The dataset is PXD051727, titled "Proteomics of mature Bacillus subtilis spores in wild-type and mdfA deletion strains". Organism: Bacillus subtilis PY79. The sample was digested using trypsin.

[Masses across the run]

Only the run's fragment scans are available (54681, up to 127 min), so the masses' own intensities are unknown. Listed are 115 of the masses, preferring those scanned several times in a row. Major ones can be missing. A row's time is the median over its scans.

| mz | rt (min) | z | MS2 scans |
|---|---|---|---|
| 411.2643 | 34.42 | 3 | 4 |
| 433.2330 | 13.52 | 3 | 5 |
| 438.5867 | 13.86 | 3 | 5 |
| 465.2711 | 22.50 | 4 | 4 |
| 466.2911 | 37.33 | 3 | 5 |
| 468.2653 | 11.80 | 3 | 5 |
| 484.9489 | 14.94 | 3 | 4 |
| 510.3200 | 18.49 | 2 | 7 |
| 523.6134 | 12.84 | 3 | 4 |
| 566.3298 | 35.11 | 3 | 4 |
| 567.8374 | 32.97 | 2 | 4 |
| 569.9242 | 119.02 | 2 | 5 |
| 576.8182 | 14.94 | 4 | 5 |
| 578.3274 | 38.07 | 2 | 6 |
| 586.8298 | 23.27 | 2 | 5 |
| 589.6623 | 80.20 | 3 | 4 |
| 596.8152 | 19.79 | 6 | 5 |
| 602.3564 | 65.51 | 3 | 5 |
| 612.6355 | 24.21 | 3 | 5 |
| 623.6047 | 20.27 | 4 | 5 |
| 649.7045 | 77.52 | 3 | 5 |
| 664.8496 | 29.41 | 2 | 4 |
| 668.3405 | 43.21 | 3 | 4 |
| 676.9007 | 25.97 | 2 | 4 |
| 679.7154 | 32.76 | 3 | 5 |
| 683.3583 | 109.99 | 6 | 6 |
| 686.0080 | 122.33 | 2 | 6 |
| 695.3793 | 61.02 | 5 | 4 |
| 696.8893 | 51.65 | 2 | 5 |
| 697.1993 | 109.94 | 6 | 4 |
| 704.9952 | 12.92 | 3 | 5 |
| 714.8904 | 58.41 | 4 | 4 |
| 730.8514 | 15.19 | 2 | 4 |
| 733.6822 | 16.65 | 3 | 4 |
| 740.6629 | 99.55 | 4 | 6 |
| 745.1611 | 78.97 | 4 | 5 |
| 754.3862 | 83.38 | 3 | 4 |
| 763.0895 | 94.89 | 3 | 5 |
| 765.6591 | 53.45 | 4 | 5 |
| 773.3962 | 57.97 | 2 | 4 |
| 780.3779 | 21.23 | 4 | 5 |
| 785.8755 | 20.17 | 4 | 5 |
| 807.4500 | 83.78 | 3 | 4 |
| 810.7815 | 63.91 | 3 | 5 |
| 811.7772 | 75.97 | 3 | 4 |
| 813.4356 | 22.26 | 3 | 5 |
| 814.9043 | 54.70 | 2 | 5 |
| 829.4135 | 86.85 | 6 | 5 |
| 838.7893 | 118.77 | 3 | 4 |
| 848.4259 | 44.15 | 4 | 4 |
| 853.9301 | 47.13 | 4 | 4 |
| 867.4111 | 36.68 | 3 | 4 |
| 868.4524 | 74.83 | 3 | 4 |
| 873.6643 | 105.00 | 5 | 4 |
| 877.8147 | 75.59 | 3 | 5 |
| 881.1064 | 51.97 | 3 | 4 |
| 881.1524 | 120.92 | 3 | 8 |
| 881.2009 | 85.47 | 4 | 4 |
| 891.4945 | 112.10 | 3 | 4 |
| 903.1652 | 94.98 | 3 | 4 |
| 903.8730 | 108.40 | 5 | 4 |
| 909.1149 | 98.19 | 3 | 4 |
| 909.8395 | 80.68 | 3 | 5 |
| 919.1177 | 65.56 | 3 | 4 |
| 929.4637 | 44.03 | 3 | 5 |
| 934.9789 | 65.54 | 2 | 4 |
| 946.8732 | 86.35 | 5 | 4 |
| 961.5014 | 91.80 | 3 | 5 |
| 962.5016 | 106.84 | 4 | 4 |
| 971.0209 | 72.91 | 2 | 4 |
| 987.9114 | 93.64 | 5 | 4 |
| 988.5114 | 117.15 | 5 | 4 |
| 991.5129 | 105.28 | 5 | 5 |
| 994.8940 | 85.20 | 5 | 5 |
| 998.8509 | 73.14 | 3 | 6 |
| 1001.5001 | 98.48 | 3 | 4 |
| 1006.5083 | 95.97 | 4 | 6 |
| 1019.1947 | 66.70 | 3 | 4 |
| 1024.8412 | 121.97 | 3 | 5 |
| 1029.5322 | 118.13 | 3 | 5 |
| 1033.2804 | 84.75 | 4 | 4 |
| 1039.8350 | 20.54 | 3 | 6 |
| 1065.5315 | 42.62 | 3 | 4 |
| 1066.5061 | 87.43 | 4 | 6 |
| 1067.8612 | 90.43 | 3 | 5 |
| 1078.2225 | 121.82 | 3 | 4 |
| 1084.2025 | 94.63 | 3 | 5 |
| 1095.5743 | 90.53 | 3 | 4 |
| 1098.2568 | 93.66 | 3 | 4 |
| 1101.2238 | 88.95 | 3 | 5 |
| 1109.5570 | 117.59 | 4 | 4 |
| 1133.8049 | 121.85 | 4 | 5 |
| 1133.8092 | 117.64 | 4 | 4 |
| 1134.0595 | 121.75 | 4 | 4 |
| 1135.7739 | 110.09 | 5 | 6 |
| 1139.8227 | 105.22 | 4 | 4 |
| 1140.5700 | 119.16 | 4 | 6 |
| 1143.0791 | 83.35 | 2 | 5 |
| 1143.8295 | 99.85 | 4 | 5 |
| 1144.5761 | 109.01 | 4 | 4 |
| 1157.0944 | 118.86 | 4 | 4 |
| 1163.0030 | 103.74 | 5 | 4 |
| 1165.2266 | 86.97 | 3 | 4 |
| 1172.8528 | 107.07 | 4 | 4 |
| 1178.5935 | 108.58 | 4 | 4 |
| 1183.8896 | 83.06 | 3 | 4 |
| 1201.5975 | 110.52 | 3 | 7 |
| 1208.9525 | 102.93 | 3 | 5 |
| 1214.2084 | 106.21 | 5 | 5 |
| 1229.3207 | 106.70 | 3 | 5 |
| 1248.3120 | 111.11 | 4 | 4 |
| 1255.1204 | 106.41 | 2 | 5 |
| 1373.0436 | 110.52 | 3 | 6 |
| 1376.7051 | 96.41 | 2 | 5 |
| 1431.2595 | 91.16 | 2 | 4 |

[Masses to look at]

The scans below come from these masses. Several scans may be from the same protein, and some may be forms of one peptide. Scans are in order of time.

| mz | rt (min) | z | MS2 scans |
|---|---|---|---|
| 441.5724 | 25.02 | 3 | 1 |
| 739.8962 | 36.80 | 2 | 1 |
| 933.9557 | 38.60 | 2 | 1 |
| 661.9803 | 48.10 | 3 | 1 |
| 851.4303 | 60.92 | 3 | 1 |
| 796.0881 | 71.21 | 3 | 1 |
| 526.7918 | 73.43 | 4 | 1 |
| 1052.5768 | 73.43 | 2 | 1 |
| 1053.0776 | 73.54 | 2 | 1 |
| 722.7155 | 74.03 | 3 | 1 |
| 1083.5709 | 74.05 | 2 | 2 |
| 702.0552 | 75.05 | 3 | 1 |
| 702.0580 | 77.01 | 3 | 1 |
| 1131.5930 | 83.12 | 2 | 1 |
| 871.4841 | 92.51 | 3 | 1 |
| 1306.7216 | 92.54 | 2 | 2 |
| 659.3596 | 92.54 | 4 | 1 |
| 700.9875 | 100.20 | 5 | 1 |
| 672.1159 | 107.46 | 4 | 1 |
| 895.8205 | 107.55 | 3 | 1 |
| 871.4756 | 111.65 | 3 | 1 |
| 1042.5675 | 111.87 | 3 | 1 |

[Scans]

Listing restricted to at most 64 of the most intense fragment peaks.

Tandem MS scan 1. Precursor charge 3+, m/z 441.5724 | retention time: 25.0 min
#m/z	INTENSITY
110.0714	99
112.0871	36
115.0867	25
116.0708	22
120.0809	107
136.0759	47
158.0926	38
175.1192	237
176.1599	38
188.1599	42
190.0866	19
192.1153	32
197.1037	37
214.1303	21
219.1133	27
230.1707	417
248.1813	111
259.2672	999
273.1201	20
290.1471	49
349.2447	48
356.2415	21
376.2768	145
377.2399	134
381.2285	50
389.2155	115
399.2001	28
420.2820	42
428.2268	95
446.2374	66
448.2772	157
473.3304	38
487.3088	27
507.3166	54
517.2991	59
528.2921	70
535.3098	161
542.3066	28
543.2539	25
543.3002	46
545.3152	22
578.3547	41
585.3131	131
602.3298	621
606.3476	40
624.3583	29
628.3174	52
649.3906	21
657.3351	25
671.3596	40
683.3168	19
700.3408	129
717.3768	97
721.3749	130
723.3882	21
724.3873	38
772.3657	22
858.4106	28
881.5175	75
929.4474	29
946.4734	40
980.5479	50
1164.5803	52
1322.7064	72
Identified fragments:
m/z 175.12: y(1) +R
m/z 290.15: y(2) +D
m/z 389.22: y(3) +V
m/z 545.32: y(4) +R
m/z 946.47: y(9)
m/z 377.24: b(1) +(tmt)-F
m/z 448.28: b(2) +A
m/z 535.31: b(3) +S
m/z 606.35: b(4) +A
m/z 721.37: b(5) +D
m/z 158.09: y(1)-NH3
m/z 273.12: y(2)-NH3
m/z 528.29: y(4)-NH3
m/z 585.31: y(5)-NH3
m/z 700.34: y(6)-NH3
m/z 858.41: y(8)-NH3
m/z 929.45: y(9)-NH3
m/z 517.30: b(3)-H2O
m/z 349.24: a(1)
m/z 420.28: a(2)
m/z 507.32: a(3)
m/z 578.35: a(4)
m/z 1322.71: parent
m/z 214.13: int(GR)
m/z 428.23: int(DGRV)
m/z 112.09: immonium R-NH3
m/z 120.08: immonium F
m/z 230.17: tag ion
Candidates:
1. (tmt)-FASADGRVDR (confidence 0.99)
From: Large ribosomal subunit protein bL31 (rpmE, Q03223)

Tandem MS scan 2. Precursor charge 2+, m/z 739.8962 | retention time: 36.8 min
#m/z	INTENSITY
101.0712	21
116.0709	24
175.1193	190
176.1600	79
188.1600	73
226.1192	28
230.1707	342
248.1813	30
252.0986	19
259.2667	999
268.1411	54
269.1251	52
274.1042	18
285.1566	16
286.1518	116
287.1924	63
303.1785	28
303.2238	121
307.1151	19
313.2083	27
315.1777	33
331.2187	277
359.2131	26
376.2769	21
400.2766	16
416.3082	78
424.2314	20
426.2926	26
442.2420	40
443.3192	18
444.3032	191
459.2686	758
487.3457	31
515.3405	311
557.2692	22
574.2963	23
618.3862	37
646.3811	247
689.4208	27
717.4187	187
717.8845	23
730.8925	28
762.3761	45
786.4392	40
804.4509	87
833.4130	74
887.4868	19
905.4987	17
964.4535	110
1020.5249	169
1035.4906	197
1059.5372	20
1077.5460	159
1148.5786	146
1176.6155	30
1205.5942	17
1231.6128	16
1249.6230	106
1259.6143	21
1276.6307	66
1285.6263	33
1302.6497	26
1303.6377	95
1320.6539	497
Identified fragments:
m/z 175.12: y(1) +R
m/z 303.18: y(2) +Q
m/z 459.27: y(4) +GV
m/z 574.30: y(5) +D
m/z 762.38: y(7) +ST
m/z 833.41: y(8) +A
m/z 964.45: y(9) +M
m/z 1035.49: y(10) +A
m/z 1148.58: y(11) +I
m/z 331.22: b(1) +(tmt)-T
m/z 444.30: b(2) +I
m/z 515.34: b(3) +A
m/z 646.38: b(4) +M
m/z 717.42: b(5) +A
m/z 804.45: b(6) +S
m/z 905.50: b(7) +T
m/z 1020.52: b(8) +D
m/z 1077.55: b(9) +G
m/z 1176.62: b(10) +V
m/z 286.15: y(2)-NH3
m/z 442.24: y(4)-NH3
m/z 557.27: y(5)-NH3
m/z 426.29: b(2)-H2O
m/z 786.44: b(6)-H2O
m/z 887.49: b(7)-H2O
m/z 1059.54: b(9)-H2O
m/z 303.22: a(1)
m/z 416.31: a(2)
m/z 487.35: a(3)
m/z 618.39: a(4)
m/z 689.42: a(5)
m/z 730.89: parent-H2O²⁺
m/z 274.10: int(TDG)
m/z 285.16: int(GVQ)
m/z 101.07: immonium Q
m/z 230.17: tag ion
Candidates:
1. (tmt)-TIAMASTDGVQR (confidence 0.99)
From: ATP synthase subunit beta (atpD, P37809)

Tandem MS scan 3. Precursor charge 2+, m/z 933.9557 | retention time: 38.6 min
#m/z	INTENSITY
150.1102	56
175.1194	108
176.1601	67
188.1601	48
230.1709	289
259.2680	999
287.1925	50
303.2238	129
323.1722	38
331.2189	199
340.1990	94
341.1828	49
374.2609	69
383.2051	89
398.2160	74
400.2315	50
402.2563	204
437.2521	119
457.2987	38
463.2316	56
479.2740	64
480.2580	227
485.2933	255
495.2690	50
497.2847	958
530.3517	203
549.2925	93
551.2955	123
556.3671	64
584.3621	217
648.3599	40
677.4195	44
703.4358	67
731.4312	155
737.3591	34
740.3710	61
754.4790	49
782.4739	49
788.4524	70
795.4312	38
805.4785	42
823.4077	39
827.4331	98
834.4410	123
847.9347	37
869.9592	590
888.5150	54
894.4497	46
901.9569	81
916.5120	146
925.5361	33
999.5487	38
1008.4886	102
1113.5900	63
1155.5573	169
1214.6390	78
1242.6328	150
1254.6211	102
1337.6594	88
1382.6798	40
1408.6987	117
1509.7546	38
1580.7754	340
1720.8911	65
Identified fragments:
m/z 175.12: y(1) +R
m/z 400.23: y(4) +PGA
m/z 497.28: y(5) +P
m/z 740.37: y(7) +NE
m/z 331.22: b(1) +(tmt)-T
m/z 402.26: b(2) +A
m/z 549.29: b(3) +M(ox)
m/z 648.36: b(4) +V
m/z 795.43: b(5) +F
m/z 383.21: y(4)-NH3
m/z 480.26: y(5)-NH3
m/z 823.41: y(8)-CH4SO
m/z 1008.49: y(10)-CH4SO
m/z 1155.56: y(11)-CH4SO
m/z 1254.62: y(12)-CH4SO
m/z 485.29: b(3)-CH4SO
m/z 584.36: b(4)-CH4SO
m/z 731.43: b(5)-CH4SO
m/z 788.45: b(6)-CH4SO
m/z 834.44: b(6)-H2O
m/z 916.51: b(7)-CH4SO
m/z 303.22: a(1)
m/z 374.26: a(2)
m/z 901.96: parent-CH4SO²⁺
m/z 323.17: int(PPGA)
m/z 230.17: tag ion
Candidates:
1. (tmt)-TAM(ox)VFGQM(ox)NEPPGAR (confidence 0.99)
From: ATP synthase subunit beta (atpD, P37809)

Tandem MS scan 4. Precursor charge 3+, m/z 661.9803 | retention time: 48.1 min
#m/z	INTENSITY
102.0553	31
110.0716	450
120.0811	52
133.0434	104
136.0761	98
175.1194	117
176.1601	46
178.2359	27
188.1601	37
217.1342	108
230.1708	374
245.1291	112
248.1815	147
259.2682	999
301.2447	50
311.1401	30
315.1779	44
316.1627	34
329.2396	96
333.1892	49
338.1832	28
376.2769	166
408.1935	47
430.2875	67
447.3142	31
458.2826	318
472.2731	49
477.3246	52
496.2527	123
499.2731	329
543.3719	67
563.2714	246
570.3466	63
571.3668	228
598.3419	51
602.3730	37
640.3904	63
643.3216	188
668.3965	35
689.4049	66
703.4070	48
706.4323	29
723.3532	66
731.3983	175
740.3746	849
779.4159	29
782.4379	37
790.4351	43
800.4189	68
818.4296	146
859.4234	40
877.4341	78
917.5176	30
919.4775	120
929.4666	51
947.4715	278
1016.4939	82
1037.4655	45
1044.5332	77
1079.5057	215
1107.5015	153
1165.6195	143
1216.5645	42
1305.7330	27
Identified fragments:
m/z 175.12: y(1) +R
m/z 333.19: y(3) +TG
m/z 496.25: y(4) +Y
m/z 643.32: y(5) +F
m/z 740.37: y(6) +P
m/z 877.43: y(7) +H
m/z 1037.47: y(8) +C(cam)
m/z 329.24: b(1) +(tmt)-V
m/z 458.28: b(2) +E
m/z 571.37: b(3) +I
m/z 731.40: b(4) +C(cam)
m/z 818.43: b(5) +S
m/z 947.47: b(6) +E
m/z 1107.50: b(7) +C(cam)
m/z 315.18: y(3)-H2O
m/z 316.16: y(3)-NH3
m/z 723.35: y(6)-NH3
m/z 859.42: y(7)-H2O
m/z 800.42: b(5)-H2O
m/z 929.47: b(6)-H2O
m/z 301.24: a(1)
m/z 430.29: a(2)
m/z 543.37: a(3)
m/z 703.41: a(4)
m/z 790.44: a(5)
m/z 919.48: a(6)
m/z 1079.51: a(7)
m/z 217.13: int(PF-CO)
m/z 245.13: int(PF)
m/z 311.14: int(FY)
m/z 408.19: int(PFY)
m/z 102.06: immonium E
m/z 110.07: immonium H
m/z 120.08: immonium F
m/z 133.04: immonium C(cam)
m/z 136.08: immonium Y
m/z 230.17: tag ion
Candidates:
1. (tmt)-VEIC(cam)SEC(cam)HPFYTGR (confidence 0.99)
From: Large ribosomal subunit protein bL31 (rpmE, Q03223)

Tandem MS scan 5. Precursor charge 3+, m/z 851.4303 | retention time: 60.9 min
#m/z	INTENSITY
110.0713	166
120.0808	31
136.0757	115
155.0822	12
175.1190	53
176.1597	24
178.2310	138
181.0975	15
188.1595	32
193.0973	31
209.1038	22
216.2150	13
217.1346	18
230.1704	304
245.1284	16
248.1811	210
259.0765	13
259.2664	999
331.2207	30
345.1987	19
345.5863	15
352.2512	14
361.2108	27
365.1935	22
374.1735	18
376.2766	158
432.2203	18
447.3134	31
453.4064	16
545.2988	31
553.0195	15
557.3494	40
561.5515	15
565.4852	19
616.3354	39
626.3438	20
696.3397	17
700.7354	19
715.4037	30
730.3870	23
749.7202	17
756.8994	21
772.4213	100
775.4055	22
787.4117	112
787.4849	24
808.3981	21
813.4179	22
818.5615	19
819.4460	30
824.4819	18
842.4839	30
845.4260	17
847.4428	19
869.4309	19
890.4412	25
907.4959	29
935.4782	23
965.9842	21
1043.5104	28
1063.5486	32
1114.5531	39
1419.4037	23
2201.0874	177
Identified fragments:
m/z 175.12: y(1) +R
m/z 432.22: y(3) +QE
m/z 730.39: y(6) +GQL
m/z 361.21: b(1) +(tmt)-M
m/z 545.30: b(3) +PS
m/z 616.34: b(4) +A
m/z 715.40: b(5) +V
m/z 772.42: b(6) +G
m/z 935.48: b(7) +Y
m/z 1063.55: b(8) +Q
m/z 813.42: y(7)-CH4SO
m/z 1043.51: y(9)-CH4SO
m/z 1114.55: y(10)-CH4SO
m/z 907.50: a(7)
m/z 845.43: parent-H2O³⁺
m/z 136.08: immonium Y
m/z 230.17: tag ion
Candidates:
1. (tmt)-MPSAVGYQPTLATEM(ox)GQLQER (confidence 0.90)
From: ATP synthase subunit beta (atpD, P37809)

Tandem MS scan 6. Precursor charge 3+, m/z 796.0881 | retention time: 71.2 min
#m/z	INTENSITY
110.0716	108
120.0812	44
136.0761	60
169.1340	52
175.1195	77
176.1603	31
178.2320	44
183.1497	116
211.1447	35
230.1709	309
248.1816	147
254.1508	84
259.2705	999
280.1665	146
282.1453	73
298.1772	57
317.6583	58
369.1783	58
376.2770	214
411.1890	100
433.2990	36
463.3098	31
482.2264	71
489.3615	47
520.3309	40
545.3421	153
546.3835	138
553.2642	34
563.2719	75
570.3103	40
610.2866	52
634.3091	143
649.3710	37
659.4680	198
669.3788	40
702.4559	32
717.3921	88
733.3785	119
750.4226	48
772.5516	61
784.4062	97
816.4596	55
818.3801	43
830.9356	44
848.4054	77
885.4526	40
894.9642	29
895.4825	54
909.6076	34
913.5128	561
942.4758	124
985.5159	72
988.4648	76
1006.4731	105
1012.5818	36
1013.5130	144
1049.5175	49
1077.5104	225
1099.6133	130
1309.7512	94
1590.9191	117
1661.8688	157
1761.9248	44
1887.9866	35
Identified fragments:
m/z 175.12: y(1) +R
m/z 545.34: y(5)
m/z 717.39: y(7) +GD
m/z 816.46: y(8) +V
m/z 913.51: y(9) +P
m/z 1012.58: y(10) +V
m/z 1099.61: y(11) +S
m/z 1309.75: y(13) +PI
m/z 563.27: b(3) +(tmt)-GM(ox)E
m/z 634.31: b(4) +A
m/z 733.38: b(5) +V
m/z 848.41: b(6) +D
m/z 1006.47: b(8) +TG
m/z 1077.51: b(9) +A
m/z 570.31: b(4)-CH4SO
m/z 669.38: b(5)-CH4SO
m/z 784.41: b(6)-CH4SO
m/z 885.45: b(7)-CH4SO
m/z 942.48: b(8)-CH4SO
m/z 988.46: b(8)-H2O
m/z 1013.51: b(9)-CH4SO
m/z 1049.52: a(9)
m/z 254.15: int(PVG)
m/z 280.17: int(PIS-H2O)
m/z 298.18: int(PIS)
m/z 369.18: int(PVGD)
m/z 230.17: tag ion
Candidates:
1. (tmt)-GM(ox)EAVDTGAPISVPVGDVTLGR (confidence 0.99)
From: ATP synthase subunit beta (atpD, P37809)

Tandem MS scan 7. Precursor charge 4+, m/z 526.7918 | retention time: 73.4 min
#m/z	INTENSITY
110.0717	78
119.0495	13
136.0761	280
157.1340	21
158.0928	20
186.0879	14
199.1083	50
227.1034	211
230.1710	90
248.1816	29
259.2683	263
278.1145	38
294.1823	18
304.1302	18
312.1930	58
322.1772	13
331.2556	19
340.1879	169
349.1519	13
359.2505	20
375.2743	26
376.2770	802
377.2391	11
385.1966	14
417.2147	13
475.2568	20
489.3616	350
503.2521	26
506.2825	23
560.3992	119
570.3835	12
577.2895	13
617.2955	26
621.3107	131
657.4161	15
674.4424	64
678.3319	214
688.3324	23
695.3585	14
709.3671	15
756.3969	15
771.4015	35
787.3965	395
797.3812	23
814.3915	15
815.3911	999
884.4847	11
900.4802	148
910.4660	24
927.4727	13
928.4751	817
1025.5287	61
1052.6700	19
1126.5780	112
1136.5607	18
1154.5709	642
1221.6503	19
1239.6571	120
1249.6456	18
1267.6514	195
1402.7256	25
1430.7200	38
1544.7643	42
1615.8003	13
Identified fragments:
m/z 376.28: y(1) +K(tmt)
m/z 489.36: y(2) +I
m/z 560.40: y(3) +A
m/z 674.44: y(4) +N
m/z 377.24: b(1) +(tmt)-F
m/z 506.28: b(2) +E
m/z 621.31: b(3) +D
m/z 678.33: b(4) +G
m/z 815.39: b(5) +H
m/z 928.48: b(6) +L
m/z 1025.53: b(7) +P
m/z 1154.57: b(8) +E
m/z 1267.65: b(9) +I
m/z 1430.72: b(10) +Y
m/z 1544.76: b(11) +N
m/z 1615.80: b(12) +A
m/z 359.25: y(1)-NH3
m/z 657.42: y(4)-NH3
m/z 797.38: b(5)-H2O
m/z 910.47: b(6)-H2O
m/z 1136.56: b(8)-H2O
m/z 1249.65: b(9)-H2O
m/z 787.40: a(5)
m/z 900.48: a(6)
m/z 1126.58: a(8)
m/z 1239.66: a(9)
m/z 1402.73: a(10)
m/z 158.09: int(NA-CO)
m/z 186.09: int(NA)
m/z 199.11: int(PE-CO)
m/z 227.10: int(PE)
m/z 278.11: int(YN)
m/z 322.18: int(LPE-H2O)
m/z 340.19: int(LPE)
m/z 349.15: int(YNA)
m/z 503.25: int(PEIY)
m/z 617.30: int(PEIYN)
m/z 688.33: int(PEIYNA)
m/z 110.07: immonium H
m/z 136.08: immonium Y
m/z 230.17: tag ion
Candidates:
1. (tmt)-FEDGHLPEIYNAIK(tmt) (confidence 0.99)
From: ATP synthase subunit beta (atpD, P37809)

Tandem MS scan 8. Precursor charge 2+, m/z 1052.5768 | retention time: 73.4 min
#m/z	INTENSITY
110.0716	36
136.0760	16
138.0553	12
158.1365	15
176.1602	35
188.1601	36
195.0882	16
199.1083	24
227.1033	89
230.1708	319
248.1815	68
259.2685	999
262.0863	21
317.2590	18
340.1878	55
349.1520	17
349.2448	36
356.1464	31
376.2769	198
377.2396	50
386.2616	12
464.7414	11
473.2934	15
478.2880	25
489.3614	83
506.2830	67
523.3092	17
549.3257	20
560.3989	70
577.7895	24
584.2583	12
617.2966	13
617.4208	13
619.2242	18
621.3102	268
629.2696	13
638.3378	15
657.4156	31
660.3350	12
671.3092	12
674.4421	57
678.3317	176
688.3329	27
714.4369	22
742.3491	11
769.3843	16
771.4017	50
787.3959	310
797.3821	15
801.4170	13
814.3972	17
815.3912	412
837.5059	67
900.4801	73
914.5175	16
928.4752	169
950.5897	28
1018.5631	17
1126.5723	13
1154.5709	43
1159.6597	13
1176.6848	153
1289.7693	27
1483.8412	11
Same neutral mass as scan 7, in a different charge state and at about the same time. Shared peaks include scan 7's b(4), b(5), b(6), b(8), y(1), y(2), y(3) and y(4).
Identified fragments:
m/z 376.28: y(1) +K(tmt)
m/z 489.36: y(2) +I
m/z 560.40: y(3) +A
m/z 674.44: y(4) +N
m/z 837.51: y(5) +Y
m/z 950.59: y(6) +I
m/z 1176.68: y(8) +PE
m/z 1289.77: y(9) +L
m/z 1483.84: y(11) +GH
m/z 377.24: b(1) +(tmt)-F
m/z 506.28: b(2) +E
m/z 621.31: b(3) +D
m/z 678.33: b(4) +G
m/z 815.39: b(5) +H
m/z 928.48: b(6) +L
m/z 1154.57: b(8) +PE
m/z 577.79: b(8)²⁺
m/z 657.42: y(4)-NH3
m/z 1159.66: y(8)-NH3
m/z 797.38: b(5)-H2O
m/z 349.24: a(1)
m/z 478.29: a(2)
m/z 787.40: a(5)
m/z 900.48: a(6)
m/z 1126.57: a(8)
m/z 195.09: int(GH)
m/z 199.11: int(PE-CO)
m/z 227.10: int(PE)
m/z 340.19: int(LPE)
m/z 349.15: int(YNA)
m/z 617.30: int(PEIYN)
m/z 688.33: int(PEIYNA)
m/z 110.07: immonium H
m/z 136.08: immonium Y
m/z 230.17: tag ion
Candidates:
1. (tmt)-FEDGHLPEIYNAIK(tmt) (confidence 0.99)
From: ATP synthase subunit beta (atpD, P37809)

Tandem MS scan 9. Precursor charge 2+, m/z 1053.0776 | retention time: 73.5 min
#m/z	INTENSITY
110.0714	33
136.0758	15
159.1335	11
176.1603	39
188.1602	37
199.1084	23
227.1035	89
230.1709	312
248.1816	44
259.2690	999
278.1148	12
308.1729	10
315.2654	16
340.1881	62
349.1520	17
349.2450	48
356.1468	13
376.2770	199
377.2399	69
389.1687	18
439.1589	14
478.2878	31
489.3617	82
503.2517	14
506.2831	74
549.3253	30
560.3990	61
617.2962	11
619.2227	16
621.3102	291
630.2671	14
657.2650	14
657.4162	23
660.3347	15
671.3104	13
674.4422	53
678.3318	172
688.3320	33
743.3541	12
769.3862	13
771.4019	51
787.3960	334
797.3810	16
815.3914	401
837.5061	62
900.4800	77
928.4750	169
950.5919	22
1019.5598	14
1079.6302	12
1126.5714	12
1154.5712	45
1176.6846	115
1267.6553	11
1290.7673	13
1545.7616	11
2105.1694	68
Identified fragments:
m/z 376.28: y(1) +K(tmt)
m/z 489.36: y(2) +I
m/z 560.40: y(3) +A
m/z 674.44: y(4) +N
m/z 837.51: y(5) +Y
m/z 950.59: y(6) +I
m/z 1079.63: y(7) +E
m/z 1176.68: y(8) +P
m/z 377.24: b(1) +(tmt)-F
m/z 506.28: b(2) +E
m/z 621.31: b(3) +D
m/z 678.33: b(4) +G
m/z 815.39: b(5) +H
m/z 928.48: b(6) +L
m/z 1154.57: b(8) +PE
m/z 1267.66: b(9) +I
m/z 657.42: y(4)-NH3
m/z 797.38: b(5)-H2O
m/z 349.25: a(1)
m/z 478.29: a(2)
m/z 787.40: a(5)
m/z 900.48: a(6)
m/z 1126.57: a(8)
m/z 199.11: int(PE-CO)
m/z 227.10: int(PE)
m/z 278.11: int(YN)
m/z 308.17: int(GHL)
m/z 340.19: int(LPE)
m/z 349.15: int(YNA)
m/z 439.16: int(EDGH)
m/z 503.25: int(PEIY)
m/z 617.30: int(PEIYN)
m/z 688.33: int(PEIYNA)
m/z 110.07: immonium H
m/z 136.08: immonium Y
m/z 230.17: tag ion
Candidates:
1. (tmt)-FEDGHLPEIYNAIK(tmt) isolated at M+1 (confidence 0.99)
From: ATP synthase subunit beta (atpD, P37809)

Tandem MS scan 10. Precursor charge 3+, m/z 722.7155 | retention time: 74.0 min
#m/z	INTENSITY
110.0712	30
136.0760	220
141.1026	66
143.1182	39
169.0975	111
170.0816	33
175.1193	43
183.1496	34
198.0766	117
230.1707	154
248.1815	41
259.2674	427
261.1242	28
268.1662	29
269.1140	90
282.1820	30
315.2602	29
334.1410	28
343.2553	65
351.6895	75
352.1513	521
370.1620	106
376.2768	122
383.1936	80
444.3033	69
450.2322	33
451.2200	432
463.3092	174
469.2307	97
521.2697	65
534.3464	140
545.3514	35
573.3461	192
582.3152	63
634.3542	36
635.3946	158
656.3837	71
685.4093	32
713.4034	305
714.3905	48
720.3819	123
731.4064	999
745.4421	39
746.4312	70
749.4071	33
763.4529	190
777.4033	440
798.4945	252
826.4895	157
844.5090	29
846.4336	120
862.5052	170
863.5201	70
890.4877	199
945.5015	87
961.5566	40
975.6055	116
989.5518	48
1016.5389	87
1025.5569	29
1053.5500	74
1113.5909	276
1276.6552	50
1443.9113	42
Identified fragments:
m/z 175.12: y(1) +R
m/z 450.23: y(4) +STS
m/z 521.27: y(5) +A
m/z 634.35: y(6) +L
m/z 731.41: y(7) +P
m/z 846.43: y(8) +D
m/z 945.50: y(9) +V
m/z 1016.54: y(10) +A
m/z 1113.59: y(11) +P
m/z 1276.66: y(12) +Y
m/z 343.26: b(1) +(tmt)-L
m/z 444.30: b(2) +T
m/z 573.35: b(3) +E
m/z 720.38: b(4) +M(ox)
m/z 777.40: b(5) +G
m/z 890.49: b(6) +I
m/z 1053.55: b(7) +Y
m/z 656.38: b(4)-CH4SO
m/z 713.40: b(5)-CH4SO
m/z 826.49: b(6)-CH4SO
m/z 989.55: b(7)-CH4SO
m/z 315.26: a(1)
m/z 545.35: a(3)
m/z 749.41: a(5)
m/z 1025.56: a(7)
m/z 141.10: int(PA-CO)
m/z 169.10: int(PA)
m/z 261.12: int(YP)
m/z 268.17: int(PAV)
m/z 282.18: int(PLA)
m/z 383.19: int(PAVD)
m/z 136.08: immonium Y
m/z 230.17: tag ion
Candidates:
1. (tmt)-LTEM(ox)GIYPAVDPLASTSR (confidence 0.99)
From: ATP synthase subunit beta (atpD, P37809)

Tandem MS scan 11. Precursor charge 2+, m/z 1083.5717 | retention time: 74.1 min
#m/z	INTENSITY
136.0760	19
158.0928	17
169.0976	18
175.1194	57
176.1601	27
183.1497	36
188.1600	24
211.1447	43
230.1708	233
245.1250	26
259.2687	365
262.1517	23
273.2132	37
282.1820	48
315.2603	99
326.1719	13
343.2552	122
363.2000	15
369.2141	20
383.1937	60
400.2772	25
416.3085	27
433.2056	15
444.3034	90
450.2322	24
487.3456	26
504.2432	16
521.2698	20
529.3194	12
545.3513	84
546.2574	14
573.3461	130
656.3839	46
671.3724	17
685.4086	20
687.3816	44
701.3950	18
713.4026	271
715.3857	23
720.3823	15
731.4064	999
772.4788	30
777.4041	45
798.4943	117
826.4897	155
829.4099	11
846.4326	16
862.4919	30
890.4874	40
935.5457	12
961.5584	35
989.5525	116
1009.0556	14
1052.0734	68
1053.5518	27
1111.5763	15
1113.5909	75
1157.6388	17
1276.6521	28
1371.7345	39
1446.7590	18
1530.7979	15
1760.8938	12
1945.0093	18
The same neutral mass as scan 10, at another charge and at about the same time. Recurring here: scan 10's b(7), y(1), y(4), y(5), y(7), y(8), y(11) and y(12).
Identified fragments:
m/z 175.12: y(1) +R
m/z 262.15: y(2) +S
m/z 363.20: y(3) +T
m/z 450.23: y(4) +S
m/z 521.27: y(5) +A
m/z 731.41: y(7) +PL
m/z 846.43: y(8) +D
m/z 1113.59: y(11) +PAV
m/z 1276.65: y(12) +Y
m/z 1446.76: y(14) +GI
m/z 343.26: b(1) +(tmt)-L
m/z 444.30: b(2) +T
m/z 573.35: b(3) +E
m/z 720.38: b(4) +M(ox)
m/z 777.40: b(5) +G
m/z 890.49: b(6) +I
m/z 1053.55: b(7) +Y
m/z 158.09: y(1)-NH3
m/z 245.13: y(2)-NH3
m/z 433.21: y(4)-NH3
m/z 504.24: y(5)-NH3
m/z 713.40: y(7)-H2O
m/z 829.41: y(8)-NH3
m/z 1371.73: y(13)-H2O
m/z 656.38: b(4)-CH4SO
m/z 826.49: b(6)-CH4SO
m/z 989.55: b(7)-CH4SO
m/z 1157.64: b(9)-CH4SO
m/z 315.26: a(1)
m/z 416.31: a(2)
m/z 545.35: a(3)
m/z 862.49: a(6)
m/z 169.10: int(PA)
m/z 183.15: int(PL-CO)
m/z 211.14: int(PL)
m/z 282.18: int(PLA)
m/z 326.17: int(DPL)
m/z 369.21: int(PLAS)
m/z 383.19: int(PAVD)
m/z 136.08: immonium Y
m/z 230.17: tag ion
Candidates:
1. (tmt)-LTEM(ox)GIYPAVDPLASTSR (confidence 0.99)
From: ATP synthase subunit beta (atpD, P37809)

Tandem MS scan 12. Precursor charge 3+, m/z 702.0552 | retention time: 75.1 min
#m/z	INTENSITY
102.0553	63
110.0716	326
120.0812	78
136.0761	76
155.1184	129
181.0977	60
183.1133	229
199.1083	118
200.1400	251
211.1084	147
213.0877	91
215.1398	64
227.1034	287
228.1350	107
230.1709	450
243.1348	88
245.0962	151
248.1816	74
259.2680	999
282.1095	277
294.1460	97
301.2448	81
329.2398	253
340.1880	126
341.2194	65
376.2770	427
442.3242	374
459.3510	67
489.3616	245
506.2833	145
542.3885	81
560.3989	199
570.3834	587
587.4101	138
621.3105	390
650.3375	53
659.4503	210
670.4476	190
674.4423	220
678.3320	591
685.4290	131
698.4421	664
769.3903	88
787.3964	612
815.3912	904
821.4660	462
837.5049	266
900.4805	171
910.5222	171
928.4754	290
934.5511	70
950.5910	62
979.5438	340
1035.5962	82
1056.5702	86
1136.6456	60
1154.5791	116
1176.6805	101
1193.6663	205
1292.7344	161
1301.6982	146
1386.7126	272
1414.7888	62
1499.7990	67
Same neutral mass as scan 8, in a different charge state, but 2 min later. Shared peaks include that scan's b(8), y(1), y(2), y(3), y(4), y(5), y(6) and y(8).
Identified fragments:
m/z 376.28: y(1) +K(tmt)
m/z 489.36: y(2) +I
m/z 560.40: y(3) +A
m/z 674.44: y(4) +N
m/z 837.50: y(5) +Y
m/z 950.59: y(6) +I
m/z 1176.68: y(8) +PE
m/z 506.28: b(2) +(tmt)-FE
m/z 621.31: b(3) +D
m/z 678.33: b(4) +G
m/z 815.39: b(5) +H
m/z 928.48: b(6) +L
m/z 1154.58: b(8) +PE
m/z 542.39: y(3)-H2O
m/z 650.34: a(4)
m/z 787.40: a(5)
m/z 900.48: a(6)
m/z 340.19: int(LPE)
m/z 102.06: immonium E
m/z 110.07: immonium H
m/z 120.08: immonium F
m/z 136.08: immonium Y
m/z 230.17: tag ion
Candidates:
1. (tmt)-FEDGHLPEIYNAIK(tmt) (confidence 0.99)
From: ATP synthase subunit beta (atpD, P37809)

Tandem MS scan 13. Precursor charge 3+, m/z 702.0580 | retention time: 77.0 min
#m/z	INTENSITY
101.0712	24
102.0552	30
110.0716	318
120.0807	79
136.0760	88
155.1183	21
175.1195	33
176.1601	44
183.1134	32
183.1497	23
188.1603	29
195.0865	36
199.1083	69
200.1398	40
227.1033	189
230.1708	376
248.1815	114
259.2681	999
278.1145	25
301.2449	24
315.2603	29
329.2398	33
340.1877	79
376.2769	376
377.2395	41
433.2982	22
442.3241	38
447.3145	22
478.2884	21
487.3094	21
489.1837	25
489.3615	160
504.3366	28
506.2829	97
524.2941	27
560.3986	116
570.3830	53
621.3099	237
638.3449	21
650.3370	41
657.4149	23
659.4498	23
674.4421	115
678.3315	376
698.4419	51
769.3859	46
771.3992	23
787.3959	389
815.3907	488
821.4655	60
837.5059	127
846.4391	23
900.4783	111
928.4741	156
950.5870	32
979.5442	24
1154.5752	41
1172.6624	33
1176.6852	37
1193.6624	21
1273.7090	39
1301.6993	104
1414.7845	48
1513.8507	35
The same precursor as scan 12, but 2 min later. The peaks in common include that scan's b(8), y(1), y(2), y(3), y(4), y(5), y(6) and y(8).
Identified fragments:
m/z 376.28: y(1) +K(tmt)
m/z 489.36: y(2) +I
m/z 560.40: y(3) +A
m/z 674.44: y(4) +N
m/z 837.51: y(5) +Y
m/z 950.59: y(6) +I
m/z 1176.69: y(8) +PE
m/z 377.24: b(1) +(tmt)-F
m/z 506.28: b(2) +E
m/z 621.31: b(3) +D
m/z 678.33: b(4) +G
m/z 815.39: b(5) +H
m/z 928.47: b(6) +L
m/z 1154.58: b(8) +PE
m/z 657.41: y(4)-NH3
m/z 478.29: a(2)
m/z 650.34: a(4)
m/z 787.40: a(5)
m/z 900.48: a(6)
m/z 195.09: int(GH)
m/z 199.11: int(PE-CO)
m/z 227.10: int(PE)
m/z 278.11: int(YN)
m/z 340.19: int(LPE)
m/z 102.06: immonium E
m/z 110.07: immonium H
m/z 120.08: immonium F
m/z 136.08: immonium Y
m/z 230.17: tag ion
Candidates:
1. (tmt)-FEDGHLPEIYNAIK(tmt) (confidence 0.90)
From: ATP synthase subunit beta (atpD, P37809)

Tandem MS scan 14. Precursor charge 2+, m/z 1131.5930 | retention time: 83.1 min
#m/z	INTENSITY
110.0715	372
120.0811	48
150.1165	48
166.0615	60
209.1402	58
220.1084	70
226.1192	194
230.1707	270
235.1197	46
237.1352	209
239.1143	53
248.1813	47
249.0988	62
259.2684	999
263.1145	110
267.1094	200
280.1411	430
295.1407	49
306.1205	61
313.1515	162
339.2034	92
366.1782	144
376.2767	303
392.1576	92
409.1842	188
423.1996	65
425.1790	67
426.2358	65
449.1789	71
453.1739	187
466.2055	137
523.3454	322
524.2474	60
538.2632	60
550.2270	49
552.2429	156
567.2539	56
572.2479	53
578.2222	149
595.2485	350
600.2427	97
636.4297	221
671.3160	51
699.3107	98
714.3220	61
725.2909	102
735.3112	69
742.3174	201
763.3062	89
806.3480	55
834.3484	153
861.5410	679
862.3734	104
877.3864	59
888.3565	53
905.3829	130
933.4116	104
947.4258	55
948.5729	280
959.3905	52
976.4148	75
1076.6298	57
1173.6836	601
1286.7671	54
Identified fragments: -
Candidates: not identified

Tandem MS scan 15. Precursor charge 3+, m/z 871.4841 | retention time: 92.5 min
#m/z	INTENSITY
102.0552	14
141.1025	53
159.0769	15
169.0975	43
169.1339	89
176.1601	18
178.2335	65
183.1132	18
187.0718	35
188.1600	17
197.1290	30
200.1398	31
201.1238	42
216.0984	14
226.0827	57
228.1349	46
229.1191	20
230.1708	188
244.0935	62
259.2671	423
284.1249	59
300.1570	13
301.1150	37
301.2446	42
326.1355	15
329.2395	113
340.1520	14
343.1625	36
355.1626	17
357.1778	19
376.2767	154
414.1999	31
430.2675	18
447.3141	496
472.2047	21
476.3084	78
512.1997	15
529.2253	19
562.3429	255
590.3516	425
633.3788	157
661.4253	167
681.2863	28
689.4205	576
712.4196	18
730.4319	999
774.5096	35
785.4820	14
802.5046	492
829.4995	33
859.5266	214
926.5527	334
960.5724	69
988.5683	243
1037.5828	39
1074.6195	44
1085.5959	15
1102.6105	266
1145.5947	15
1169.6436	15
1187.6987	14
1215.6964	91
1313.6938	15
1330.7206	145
Identified fragments:
m/z 376.28: y(1) +K(tmt)
m/z 447.31: y(2) +A
m/z 562.34: y(3) +D
m/z 633.38: y(4) +A
m/z 730.43: y(5) +P
m/z 829.50: y(6) +V
m/z 926.55: y(7) +P
m/z 1169.64: y(9) +NE
m/z 329.24: b(1) +(tmt)-V
m/z 476.31: b(2) +F
m/z 590.35: b(3) +N
m/z 689.42: b(4) +V
m/z 802.50: b(5) +L
m/z 859.53: b(6) +G
m/z 988.57: b(7) +E
m/z 1102.61: b(8) +N
m/z 1215.70: b(9) +I
m/z 1330.72: b(10) +D
m/z 712.42: y(5)-H2O
m/z 1037.58: y(8)-H2O
m/z 785.48: b(5)-NH3
m/z 1085.60: b(8)-NH3
m/z 1313.69: b(10)-NH3
m/z 301.24: a(1)
m/z 661.43: a(4)
m/z 774.51: a(5)
m/z 960.57: a(7)
m/z 1074.62: a(8)
m/z 1187.70: a(9)
m/z 141.10: int(PA-CO)
m/z 159.08: int(GE-CO)
m/z 169.10: int(PA)
m/z 169.13: int(PV-CO)
m/z 187.07: int(GE)
m/z 197.13: int(PV)
m/z 200.14: int(NI-CO)
m/z 201.12: int(ID-CO)
m/z 216.10: int(EN-CO)
m/z 226.08: int(EN-H2O)
m/z 228.13: int(NI)
m/z 229.12: int(ID)
m/z 244.09: int(EN)
m/z 284.12: int(PAD)
m/z 300.16: int(LGE)
m/z 301.12: int(GEN)
m/z 343.16: int(NID)
m/z 355.16: int(PADA)
m/z 357.18: int(ENI)
m/z 414.20: int(LGEN)
m/z 472.20: int(ENID)
m/z 102.06: immonium E
m/z 230.17: tag ion
Candidates:
1. (tmt)-VFNVLGENIDLNEPVPADAK(tmt) (confidence 0.99)
From: ATP synthase subunit beta (atpD, P37809)

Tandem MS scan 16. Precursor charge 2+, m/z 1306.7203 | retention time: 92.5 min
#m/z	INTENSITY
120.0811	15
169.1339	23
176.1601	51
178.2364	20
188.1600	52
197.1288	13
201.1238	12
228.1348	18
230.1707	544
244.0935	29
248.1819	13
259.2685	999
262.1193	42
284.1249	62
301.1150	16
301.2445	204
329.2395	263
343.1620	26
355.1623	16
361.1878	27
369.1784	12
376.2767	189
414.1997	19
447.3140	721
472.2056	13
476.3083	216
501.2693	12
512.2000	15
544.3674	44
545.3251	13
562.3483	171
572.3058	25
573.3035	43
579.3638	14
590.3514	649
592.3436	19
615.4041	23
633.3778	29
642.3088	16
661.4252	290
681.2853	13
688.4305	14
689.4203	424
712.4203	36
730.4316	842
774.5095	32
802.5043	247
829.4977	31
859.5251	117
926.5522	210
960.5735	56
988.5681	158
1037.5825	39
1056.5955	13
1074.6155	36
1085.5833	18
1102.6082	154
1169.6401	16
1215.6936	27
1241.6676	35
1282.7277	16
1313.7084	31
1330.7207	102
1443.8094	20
The same neutral mass as scan 15, in a different charge state and at about the same time. Shared peaks include that scan's b(10), y(1), y(2), y(4), y(5), y(6), y(7) and y(9).
Identified fragments:
m/z 376.28: y(1) +K(tmt)
m/z 447.31: y(2) +A
m/z 633.38: y(4) +AD
m/z 730.43: y(5) +P
m/z 829.50: y(6) +V
m/z 926.55: y(7) +P
m/z 1169.64: y(9) +NE
m/z 1282.73: y(10) +L
m/z 329.24: b(1) +(tmt)-V
m/z 476.31: b(2) +F
m/z 590.35: b(3) +N
m/z 689.42: b(4) +V
m/z 802.50: b(5) +L
m/z 859.53: b(6) +G
m/z 988.57: b(7) +E
m/z 1102.61: b(8) +N
m/z 1215.69: b(9) +I
m/z 1330.72: b(10) +D
m/z 1443.81: b(11) +L
m/z 712.42: y(5)-H2O
m/z 1037.58: y(8)-H2O
m/z 1085.58: b(8)-NH3
m/z 1313.71: b(10)-NH3
m/z 301.24: a(1)
m/z 661.43: a(4)
m/z 774.51: a(5)
m/z 960.57: a(7)
m/z 1074.62: a(8)
m/z 169.13: int(PV-CO)
m/z 197.13: int(PV)
m/z 228.13: int(NI)
m/z 244.09: int(EN)
m/z 262.12: int(FN)
m/z 284.12: int(PAD)
m/z 301.12: int(GEN)
m/z 343.16: int(NID)
m/z 355.16: int(PADA)
m/z 361.19: int(FNV)
m/z 414.20: int(LGEN)
m/z 472.21: int(ENID)
m/z 120.08: immonium F
m/z 230.17: tag ion
Candidates:
1. (tmt)-VFNVLGENIDLNEPVPADAK(tmt) (confidence 0.99)
From: ATP synthase subunit beta (atpD, P37809)

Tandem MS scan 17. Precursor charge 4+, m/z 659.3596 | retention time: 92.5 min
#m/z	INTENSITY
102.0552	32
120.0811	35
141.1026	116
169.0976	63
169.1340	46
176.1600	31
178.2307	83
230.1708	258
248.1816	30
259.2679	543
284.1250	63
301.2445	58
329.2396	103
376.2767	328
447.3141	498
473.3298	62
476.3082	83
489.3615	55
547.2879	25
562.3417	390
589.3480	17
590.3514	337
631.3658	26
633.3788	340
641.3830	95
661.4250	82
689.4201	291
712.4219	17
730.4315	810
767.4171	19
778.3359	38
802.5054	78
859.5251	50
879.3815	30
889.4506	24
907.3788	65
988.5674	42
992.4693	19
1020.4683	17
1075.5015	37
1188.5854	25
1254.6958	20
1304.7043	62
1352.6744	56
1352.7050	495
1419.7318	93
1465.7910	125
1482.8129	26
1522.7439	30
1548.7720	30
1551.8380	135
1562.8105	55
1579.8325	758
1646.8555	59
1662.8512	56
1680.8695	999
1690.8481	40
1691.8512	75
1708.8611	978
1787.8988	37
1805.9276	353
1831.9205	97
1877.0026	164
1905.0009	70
Relative to scan 15, the neutral mass is about 21.98 Da heavier. Shared peaks include scan 15's b(5), b(6), b(7), y(1), y(2), y(3), y(4) and y(5). Moved by the same mass: scan 15's b(10) to 1352.71.
Identified fragments:
m/z 376.28: y(1) +K(tmt)
m/z 447.31: y(2) +A
m/z 562.34: y(3) +D
m/z 633.38: y(4) +A
m/z 730.43: y(5) +P
m/z 1419.73: y(11)
m/z 1646.86: y(13) +NI
m/z 329.24: b(1) +(tmt)-V
m/z 476.31: b(2) +F
m/z 590.35: b(3) +N
m/z 689.42: b(4) +V
m/z 802.51: b(5) +L
m/z 859.53: b(6) +G
m/z 988.57: b(7) +E
m/z 1352.71: b(10) +NID(na)
m/z 1465.79: b(11) +L
m/z 1579.83: b(12) +N
m/z 1708.86: b(13) +E
m/z 1805.93: b(14) +P
m/z 1905.00: b(15) +V
m/z 712.42: y(5)-H2O
m/z 1562.81: b(12)-NH3
m/z 1691.85: b(13)-NH3
m/z 301.24: a(1)
m/z 661.43: a(4)
m/z 1551.84: a(12)
m/z 1877.00: a(15)
m/z 141.10: int(PA-CO)
m/z 169.10: int(PA)
m/z 284.13: int(PAD)
m/z 102.06: immonium E
m/z 120.08: immonium F
m/z 230.17: tag ion
Candidates:
1. (tmt)-VFNVLGENIDLNEPVPADAK(tmt) + a sodium ion in place of a proton (+21.982 Da) (site open) (confidence 0.90)
From: ATP synthase subunit beta (atpD, P37809)

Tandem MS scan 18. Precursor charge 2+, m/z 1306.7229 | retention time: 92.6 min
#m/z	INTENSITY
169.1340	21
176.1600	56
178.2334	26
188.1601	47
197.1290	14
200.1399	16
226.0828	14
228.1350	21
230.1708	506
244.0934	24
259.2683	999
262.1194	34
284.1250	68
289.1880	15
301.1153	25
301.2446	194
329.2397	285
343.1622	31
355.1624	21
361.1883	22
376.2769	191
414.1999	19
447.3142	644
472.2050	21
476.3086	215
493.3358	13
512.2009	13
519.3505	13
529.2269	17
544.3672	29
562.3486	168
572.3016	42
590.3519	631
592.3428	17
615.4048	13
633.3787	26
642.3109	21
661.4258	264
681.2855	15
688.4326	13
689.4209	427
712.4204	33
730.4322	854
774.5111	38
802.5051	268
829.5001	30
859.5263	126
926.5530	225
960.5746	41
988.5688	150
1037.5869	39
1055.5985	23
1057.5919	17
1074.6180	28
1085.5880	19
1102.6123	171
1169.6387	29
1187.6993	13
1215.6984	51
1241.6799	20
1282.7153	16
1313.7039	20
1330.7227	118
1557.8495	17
The same neutral mass as scan 15, at another charge and at about the same time. The peaks in common include scan 15's b(10), y(1), y(2), y(4), y(5), y(6), y(7) and y(9).
Identified fragments:
m/z 376.28: y(1) +K(tmt)
m/z 447.31: y(2) +A
m/z 633.38: y(4) +AD
m/z 730.43: y(5) +P
m/z 829.50: y(6) +V
m/z 926.55: y(7) +P
m/z 1055.60: y(8) +E
m/z 1169.64: y(9) +N
m/z 1282.72: y(10) +L
m/z 329.24: b(1) +(tmt)-V
m/z 476.31: b(2) +F
m/z 590.35: b(3) +N
m/z 689.42: b(4) +V
m/z 802.51: b(5) +L
m/z 859.53: b(6) +G
m/z 988.57: b(7) +E
m/z 1102.61: b(8) +N
m/z 1215.70: b(9) +I
m/z 1330.72: b(10) +D
m/z 1557.85: b(12) +LN
m/z 712.42: y(5)-H2O
m/z 1037.59: y(8)-H2O
m/z 1085.59: b(8)-NH3
m/z 1313.70: b(10)-NH3
m/z 301.24: a(1)
m/z 661.43: a(4)
m/z 774.51: a(5)
m/z 960.57: a(7)
m/z 1074.62: a(8)
m/z 1187.70: a(9)
m/z 169.13: int(PV-CO)
m/z 197.13: int(PV)
m/z 200.14: int(NI-CO)
m/z 226.08: int(EN-H2O)
m/z 228.14: int(NI)
m/z 244.09: int(EN)
m/z 262.12: int(FN)
m/z 284.13: int(PAD)
m/z 301.12: int(GEN)
m/z 343.16: int(NID)
m/z 355.16: int(PADA)
m/z 361.19: int(FNV)
m/z 414.20: int(LGEN)
m/z 472.21: int(ENID)
m/z 230.17: tag ion
Candidates:
1. (tmt)-VFNVLGENIDLNEPVPADAK(tmt) (confidence 0.99)
From: ATP synthase subunit beta (atpD, P37809)

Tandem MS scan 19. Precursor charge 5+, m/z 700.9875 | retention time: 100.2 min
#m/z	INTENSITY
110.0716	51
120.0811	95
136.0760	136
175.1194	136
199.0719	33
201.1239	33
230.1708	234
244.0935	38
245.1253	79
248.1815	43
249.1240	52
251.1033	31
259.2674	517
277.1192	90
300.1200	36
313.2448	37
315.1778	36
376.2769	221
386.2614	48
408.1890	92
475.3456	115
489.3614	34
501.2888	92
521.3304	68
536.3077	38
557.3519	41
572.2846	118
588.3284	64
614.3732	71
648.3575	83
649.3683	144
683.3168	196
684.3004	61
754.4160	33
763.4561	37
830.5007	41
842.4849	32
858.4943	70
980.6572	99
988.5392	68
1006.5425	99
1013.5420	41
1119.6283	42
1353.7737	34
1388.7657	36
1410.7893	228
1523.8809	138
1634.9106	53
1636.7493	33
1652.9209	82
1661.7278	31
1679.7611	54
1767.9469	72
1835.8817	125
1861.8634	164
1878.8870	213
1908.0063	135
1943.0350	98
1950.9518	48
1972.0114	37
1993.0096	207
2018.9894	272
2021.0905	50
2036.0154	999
Identified fragments:
m/z 175.12: y(1) +R
m/z 980.66: y(6)
m/z 1353.77: y(9) +EED
m/z 1410.79: y(10) +G
m/z 1523.88: y(11) +L
m/z 1652.92: y(12) +E
m/z 1767.95: y(13) +D
m/z 1972.01: y(15) +GM(ox)
m/z 521.33: b(2) +YK(tmt)
m/z 763.46: b(4) +EL
m/z 1006.54: b(6) +QD
m/z 1119.63: b(7) +I
m/z 1634.91: y(12)-H2O
m/z 1908.01: y(15)-CH4SO
m/z 2021.09: y(16)-CH4SO
m/z 988.54: b(6)-H2O
m/z 110.07: immonium H
m/z 136.08: immonium Y
m/z 230.17: tag ion
Candidates:
1. YK(tmt)ELQDIIAILGM(ox)DELGEEDK(tmt)LVVHR (confidence 0.90)
From: ATP synthase subunit beta (atpD, P37809)

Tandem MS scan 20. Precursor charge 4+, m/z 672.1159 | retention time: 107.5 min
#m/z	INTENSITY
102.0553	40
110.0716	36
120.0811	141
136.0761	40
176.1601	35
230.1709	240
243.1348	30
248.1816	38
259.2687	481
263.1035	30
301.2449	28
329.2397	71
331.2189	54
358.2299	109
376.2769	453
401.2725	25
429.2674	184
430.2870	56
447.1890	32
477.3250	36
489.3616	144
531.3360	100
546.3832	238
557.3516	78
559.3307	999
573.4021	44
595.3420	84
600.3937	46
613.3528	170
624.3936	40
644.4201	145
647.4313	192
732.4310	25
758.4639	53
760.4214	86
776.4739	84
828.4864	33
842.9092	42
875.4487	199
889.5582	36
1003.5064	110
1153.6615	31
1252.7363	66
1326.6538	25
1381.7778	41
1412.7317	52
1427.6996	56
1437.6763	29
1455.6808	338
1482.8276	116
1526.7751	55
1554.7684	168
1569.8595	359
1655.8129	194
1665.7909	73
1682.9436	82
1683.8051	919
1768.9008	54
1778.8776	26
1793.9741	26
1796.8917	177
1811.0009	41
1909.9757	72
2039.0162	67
Identified fragments:
m/z 376.28: y(1) +K(tmt)
m/z 489.36: y(2) +I
m/z 546.38: y(3) +G
m/z 647.43: y(4) +T
m/z 776.47: y(5) +E
m/z 889.56: y(6) +L
m/z 1381.78: y(10)
m/z 1482.83: y(11) +T
m/z 1569.86: y(12) +S
m/z 1682.94: y(13) +L
m/z 1811.00: y(14) +Q
m/z 358.23: b(1) +(tmt)-Q
m/z 429.27: b(2) +A
m/z 613.35: b(4) +PS
m/z 760.42: b(5) +F
m/z 875.45: b(6) +D
m/z 1003.51: b(7) +Q
m/z 1554.77: b(12)
m/z 1683.81: b(13) +E
m/z 1796.89: b(14) +I
m/z 1909.98: b(15) +L
m/z 2039.02: b(16) +E
m/z 758.46: y(5)-H2O
m/z 1793.97: y(14)-NH3
m/z 595.34: b(4)-H2O
m/z 1437.68: b(11)-H2O
m/z 1665.79: b(13)-H2O
m/z 1778.88: b(14)-H2O
m/z 401.27: a(2)
m/z 732.43: a(5)
m/z 1526.78: a(12)
m/z 1655.81: a(13)
m/z 1768.90: a(14)
m/z 243.13: int(EI)
m/z 263.10: int(FD)
m/z 447.19: int(PSFD)
m/z 102.06: immonium E
m/z 120.08: immonium F
m/z 230.17: tag ion
Candidates:
1. (tmt)-QAPSFDQLSTEVEILETGIK(tmt) + a sodium ion in place of a proton (+21.982 Da) (site open) (confidence 0.90)
From: ATP synthase subunit beta (atpD, P37809)

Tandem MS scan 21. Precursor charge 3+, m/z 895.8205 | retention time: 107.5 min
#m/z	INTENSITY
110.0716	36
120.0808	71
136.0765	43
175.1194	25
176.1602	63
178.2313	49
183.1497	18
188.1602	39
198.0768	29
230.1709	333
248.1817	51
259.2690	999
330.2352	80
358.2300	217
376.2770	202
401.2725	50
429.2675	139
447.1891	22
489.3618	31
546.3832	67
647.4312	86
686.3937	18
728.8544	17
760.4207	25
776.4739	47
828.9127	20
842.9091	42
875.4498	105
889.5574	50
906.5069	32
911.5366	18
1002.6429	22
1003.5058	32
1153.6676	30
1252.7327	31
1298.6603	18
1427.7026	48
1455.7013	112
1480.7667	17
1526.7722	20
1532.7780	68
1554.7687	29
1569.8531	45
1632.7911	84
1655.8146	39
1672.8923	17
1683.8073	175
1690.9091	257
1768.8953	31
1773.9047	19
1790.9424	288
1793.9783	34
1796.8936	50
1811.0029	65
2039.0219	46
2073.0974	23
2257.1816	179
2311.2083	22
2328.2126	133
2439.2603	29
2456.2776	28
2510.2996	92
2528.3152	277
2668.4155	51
The same neutral mass as scan 20, in a different charge state and at about the same time. Shared peaks include scan 20's y(1), y(2), y(3), y(4), y(5), y(6), y(12) and y(14).
Identified fragments:
m/z 376.28: y(1) +K(tmt)
m/z 489.36: y(2) +I
m/z 546.38: y(3) +G
m/z 647.43: y(4) +T
m/z 776.47: y(5) +E
m/z 889.56: y(6) +L
m/z 1002.64: y(7) +I
m/z 1569.85: y(12)
m/z 1811.00: y(14) +QL
m/z 2073.10: y(16) +FD
m/z 2257.18: y(18) +PS
m/z 2328.21: y(19) +A
m/z 358.23: b(1) +(tmt)-Q
m/z 429.27: b(2) +A
m/z 760.42: b(5) +PSF
m/z 875.45: b(6) +D
m/z 1003.51: b(7) +Q
m/z 1455.70: b(11)
m/z 1554.77: b(12) +V
m/z 1683.81: b(13) +E
m/z 1796.89: b(14) +I
m/z 2039.02: b(16) +LE
m/z 1793.98: y(14)-NH3
m/z 2311.21: y(19)-NH3
m/z 330.24: a(1)
m/z 401.27: a(2)
m/z 1427.70: a(11)
m/z 1526.77: a(12)
m/z 1655.81: a(13)
m/z 1768.90: a(14)
m/z 447.19: int(PSFD)
m/z 120.08: immonium F
m/z 230.17: tag ion
Candidates:
1. (tmt)-QAPSFDQLSTEVEILETGIK(tmt), carrying a sodium ion in place of a proton (+21.982 Da) at an undetermined site (confidence 0.90)
From: ATP synthase subunit beta (atpD, P37809)

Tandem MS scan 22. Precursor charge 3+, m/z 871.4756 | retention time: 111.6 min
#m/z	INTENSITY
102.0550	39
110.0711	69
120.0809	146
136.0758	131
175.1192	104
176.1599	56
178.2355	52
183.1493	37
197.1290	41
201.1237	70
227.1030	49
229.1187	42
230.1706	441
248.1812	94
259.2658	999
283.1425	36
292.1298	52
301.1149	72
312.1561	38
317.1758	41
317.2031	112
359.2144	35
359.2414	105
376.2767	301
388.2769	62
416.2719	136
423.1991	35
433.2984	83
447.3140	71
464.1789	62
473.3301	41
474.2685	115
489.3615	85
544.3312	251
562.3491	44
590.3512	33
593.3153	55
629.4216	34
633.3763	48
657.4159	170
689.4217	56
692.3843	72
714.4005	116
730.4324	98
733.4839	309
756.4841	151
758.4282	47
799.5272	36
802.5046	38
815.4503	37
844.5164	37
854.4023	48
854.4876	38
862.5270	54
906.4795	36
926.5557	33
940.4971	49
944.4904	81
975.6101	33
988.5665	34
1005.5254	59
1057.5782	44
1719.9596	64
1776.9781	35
Same neutral mass as scan 16, in a different charge state, but 19 min later. The peaks in common include that scan's b(4), b(5), b(7), y(1), y(2), y(4), y(5) and y(7).
Identified fragments:
m/z 376.28: y(1) +K(tmt)
m/z 447.31: y(2) +A
m/z 633.38: y(4) +AD
m/z 730.43: y(5) +P
m/z 926.56: y(7) +PV
m/z 590.35: b(3) +(tmt)-VFN
m/z 689.42: b(4) +V
m/z 802.50: b(5) +L
m/z 988.57: b(7) +GE
m/z 544.33: y(3)-H2O
m/z 102.06: immonium E
m/z 120.08: immonium F
m/z 230.17: tag ion
Candidates:
1. (tmt)-VFNVLGENIDLNEPVPADAK(tmt) (confidence 0.90)
From: ATP synthase subunit beta (atpD, P37809)

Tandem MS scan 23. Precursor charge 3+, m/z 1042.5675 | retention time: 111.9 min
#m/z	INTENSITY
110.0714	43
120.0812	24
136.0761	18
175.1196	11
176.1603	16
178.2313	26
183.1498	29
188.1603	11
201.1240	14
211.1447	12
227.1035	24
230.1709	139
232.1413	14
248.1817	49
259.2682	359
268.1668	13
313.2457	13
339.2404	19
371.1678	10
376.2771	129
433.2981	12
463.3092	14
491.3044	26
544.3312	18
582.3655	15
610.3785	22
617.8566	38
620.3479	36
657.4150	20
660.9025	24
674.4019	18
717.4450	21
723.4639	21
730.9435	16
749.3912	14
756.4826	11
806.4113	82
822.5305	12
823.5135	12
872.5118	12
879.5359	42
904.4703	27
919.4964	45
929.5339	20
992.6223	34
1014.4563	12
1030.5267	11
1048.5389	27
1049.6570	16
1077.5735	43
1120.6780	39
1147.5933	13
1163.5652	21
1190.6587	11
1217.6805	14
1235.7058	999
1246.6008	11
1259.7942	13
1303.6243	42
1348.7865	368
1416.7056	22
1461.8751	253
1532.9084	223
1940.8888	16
Identified fragments:
m/z 376.28: y(1) +K(tmt)
m/z 491.30: y(2) +D
m/z 620.35: y(3) +E
m/z 749.39: y(4) +E
m/z 806.41: y(5) +G
m/z 919.50: y(6) +L
m/z 1048.54: y(7) +E
m/z 1163.57: y(8) +D
m/z 879.54: b(3) +(tmt)-YK(tmt)E
m/z 992.62: b(4) +L
m/z 1120.68: b(5) +Q
m/z 1235.71: b(6) +D
m/z 1348.79: b(7) +I
m/z 1461.88: b(8) +I
m/z 1532.91: b(9) +A
m/z 1030.53: y(7)-H2O
m/z 1246.60: y(9)-CH4SO
m/z 1303.62: y(10)-CH4SO
m/z 1416.71: y(11)-CH4SO
m/z 136.08: immonium Y
m/z 230.17: tag ion
Candidates:
1. (tmt)-YK(tmt)ELQDIIAILGM(ox)DELGEEDK(tmt) (confidence 0.99)
From: ATP synthase subunit beta (atpD, P37809)

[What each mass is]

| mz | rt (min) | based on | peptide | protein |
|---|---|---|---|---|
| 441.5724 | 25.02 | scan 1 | (tmt)-FASADGRVDR | rpmE |
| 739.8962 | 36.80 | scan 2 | (tmt)-TIAMASTDGVQR | atpD |
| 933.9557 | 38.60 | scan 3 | (tmt)-TAM(ox)VFGQM(ox)NEPPGAR | atpD |
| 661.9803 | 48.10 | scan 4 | (tmt)-VEIC(cam)SEC(cam)HPFYTGR | rpmE |
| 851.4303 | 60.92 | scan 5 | (tmt)-MPSAVGYQPTLATEM(ox)GQLQER | atpD |
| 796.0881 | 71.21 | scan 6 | (tmt)-GM(ox)EAVDTGAPISVPVGDVTLGR | atpD |
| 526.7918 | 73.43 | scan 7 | (tmt)-FEDGHLPEIYNAIK(tmt) | atpD |
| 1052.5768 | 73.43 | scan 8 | (tmt)-FEDGHLPEIYNAIK(tmt) | atpD |
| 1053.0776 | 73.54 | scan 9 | (tmt)-FEDGHLPEIYNAIK(tmt) isolated at M+1 | atpD |
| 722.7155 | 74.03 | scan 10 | (tmt)-LTEM(ox)GIYPAVDPLASTSR | atpD |
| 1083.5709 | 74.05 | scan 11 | (tmt)-LTEM(ox)GIYPAVDPLASTSR | atpD |
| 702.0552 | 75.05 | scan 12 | (tmt)-FEDGHLPEIYNAIK(tmt) | atpD |
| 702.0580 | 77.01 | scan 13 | (tmt)-FEDGHLPEIYNAIK(tmt) | atpD |
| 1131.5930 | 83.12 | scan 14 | unassigned | - |
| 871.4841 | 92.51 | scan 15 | (tmt)-VFNVLGENIDLNEPVPADAK(tmt) | atpD |
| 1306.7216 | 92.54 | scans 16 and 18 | (tmt)-VFNVLGENIDLNEPVPADAK(tmt) | atpD |
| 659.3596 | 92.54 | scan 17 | (tmt)-VFNVLGENIDLNEPVPADAK(tmt), carrying a sodium ion in place of a proton (+21.982 Da) at an undetermined site | atpD |
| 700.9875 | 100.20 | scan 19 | YK(tmt)ELQDIIAILGM(ox)DELGEEDK(tmt)LVVHR | atpD |
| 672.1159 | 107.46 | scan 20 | (tmt)-QAPSFDQLSTEVEILETGIK(tmt) + a sodium ion in place of a proton (+21.982 Da) (site open) | atpD |
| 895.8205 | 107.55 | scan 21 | (tmt)-QAPSFDQLSTEVEILETGIK(tmt) with a sodium ion in place of a proton (+21.982 Da) (unlocalised) | atpD |
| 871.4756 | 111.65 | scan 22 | (tmt)-VFNVLGENIDLNEPVPADAK(tmt) | atpD |
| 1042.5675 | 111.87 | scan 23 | (tmt)-YK(tmt)ELQDIIAILGM(ox)DELGEEDK(tmt) | atpD |

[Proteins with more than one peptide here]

- Scans 1 and 4: 2 peptides of Large ribosomal subunit protein bL31 (rpmE, Q03223). These scans cover residues 33-46 and 49-58 of its 66 residues.
- Scans 2, 3, 5, 6, 7, 8, 9, 10, 11, 12, 13, 15, 16, 17, 18, 19, 20, 21, 22 and 23: 10 peptides of ATP synthase subunit beta (atpD, P37809). These scans cover residues 18-31, 61-114, 121-140, 211-225, 271-291, 335-352 and 377-402 of its 473 residues.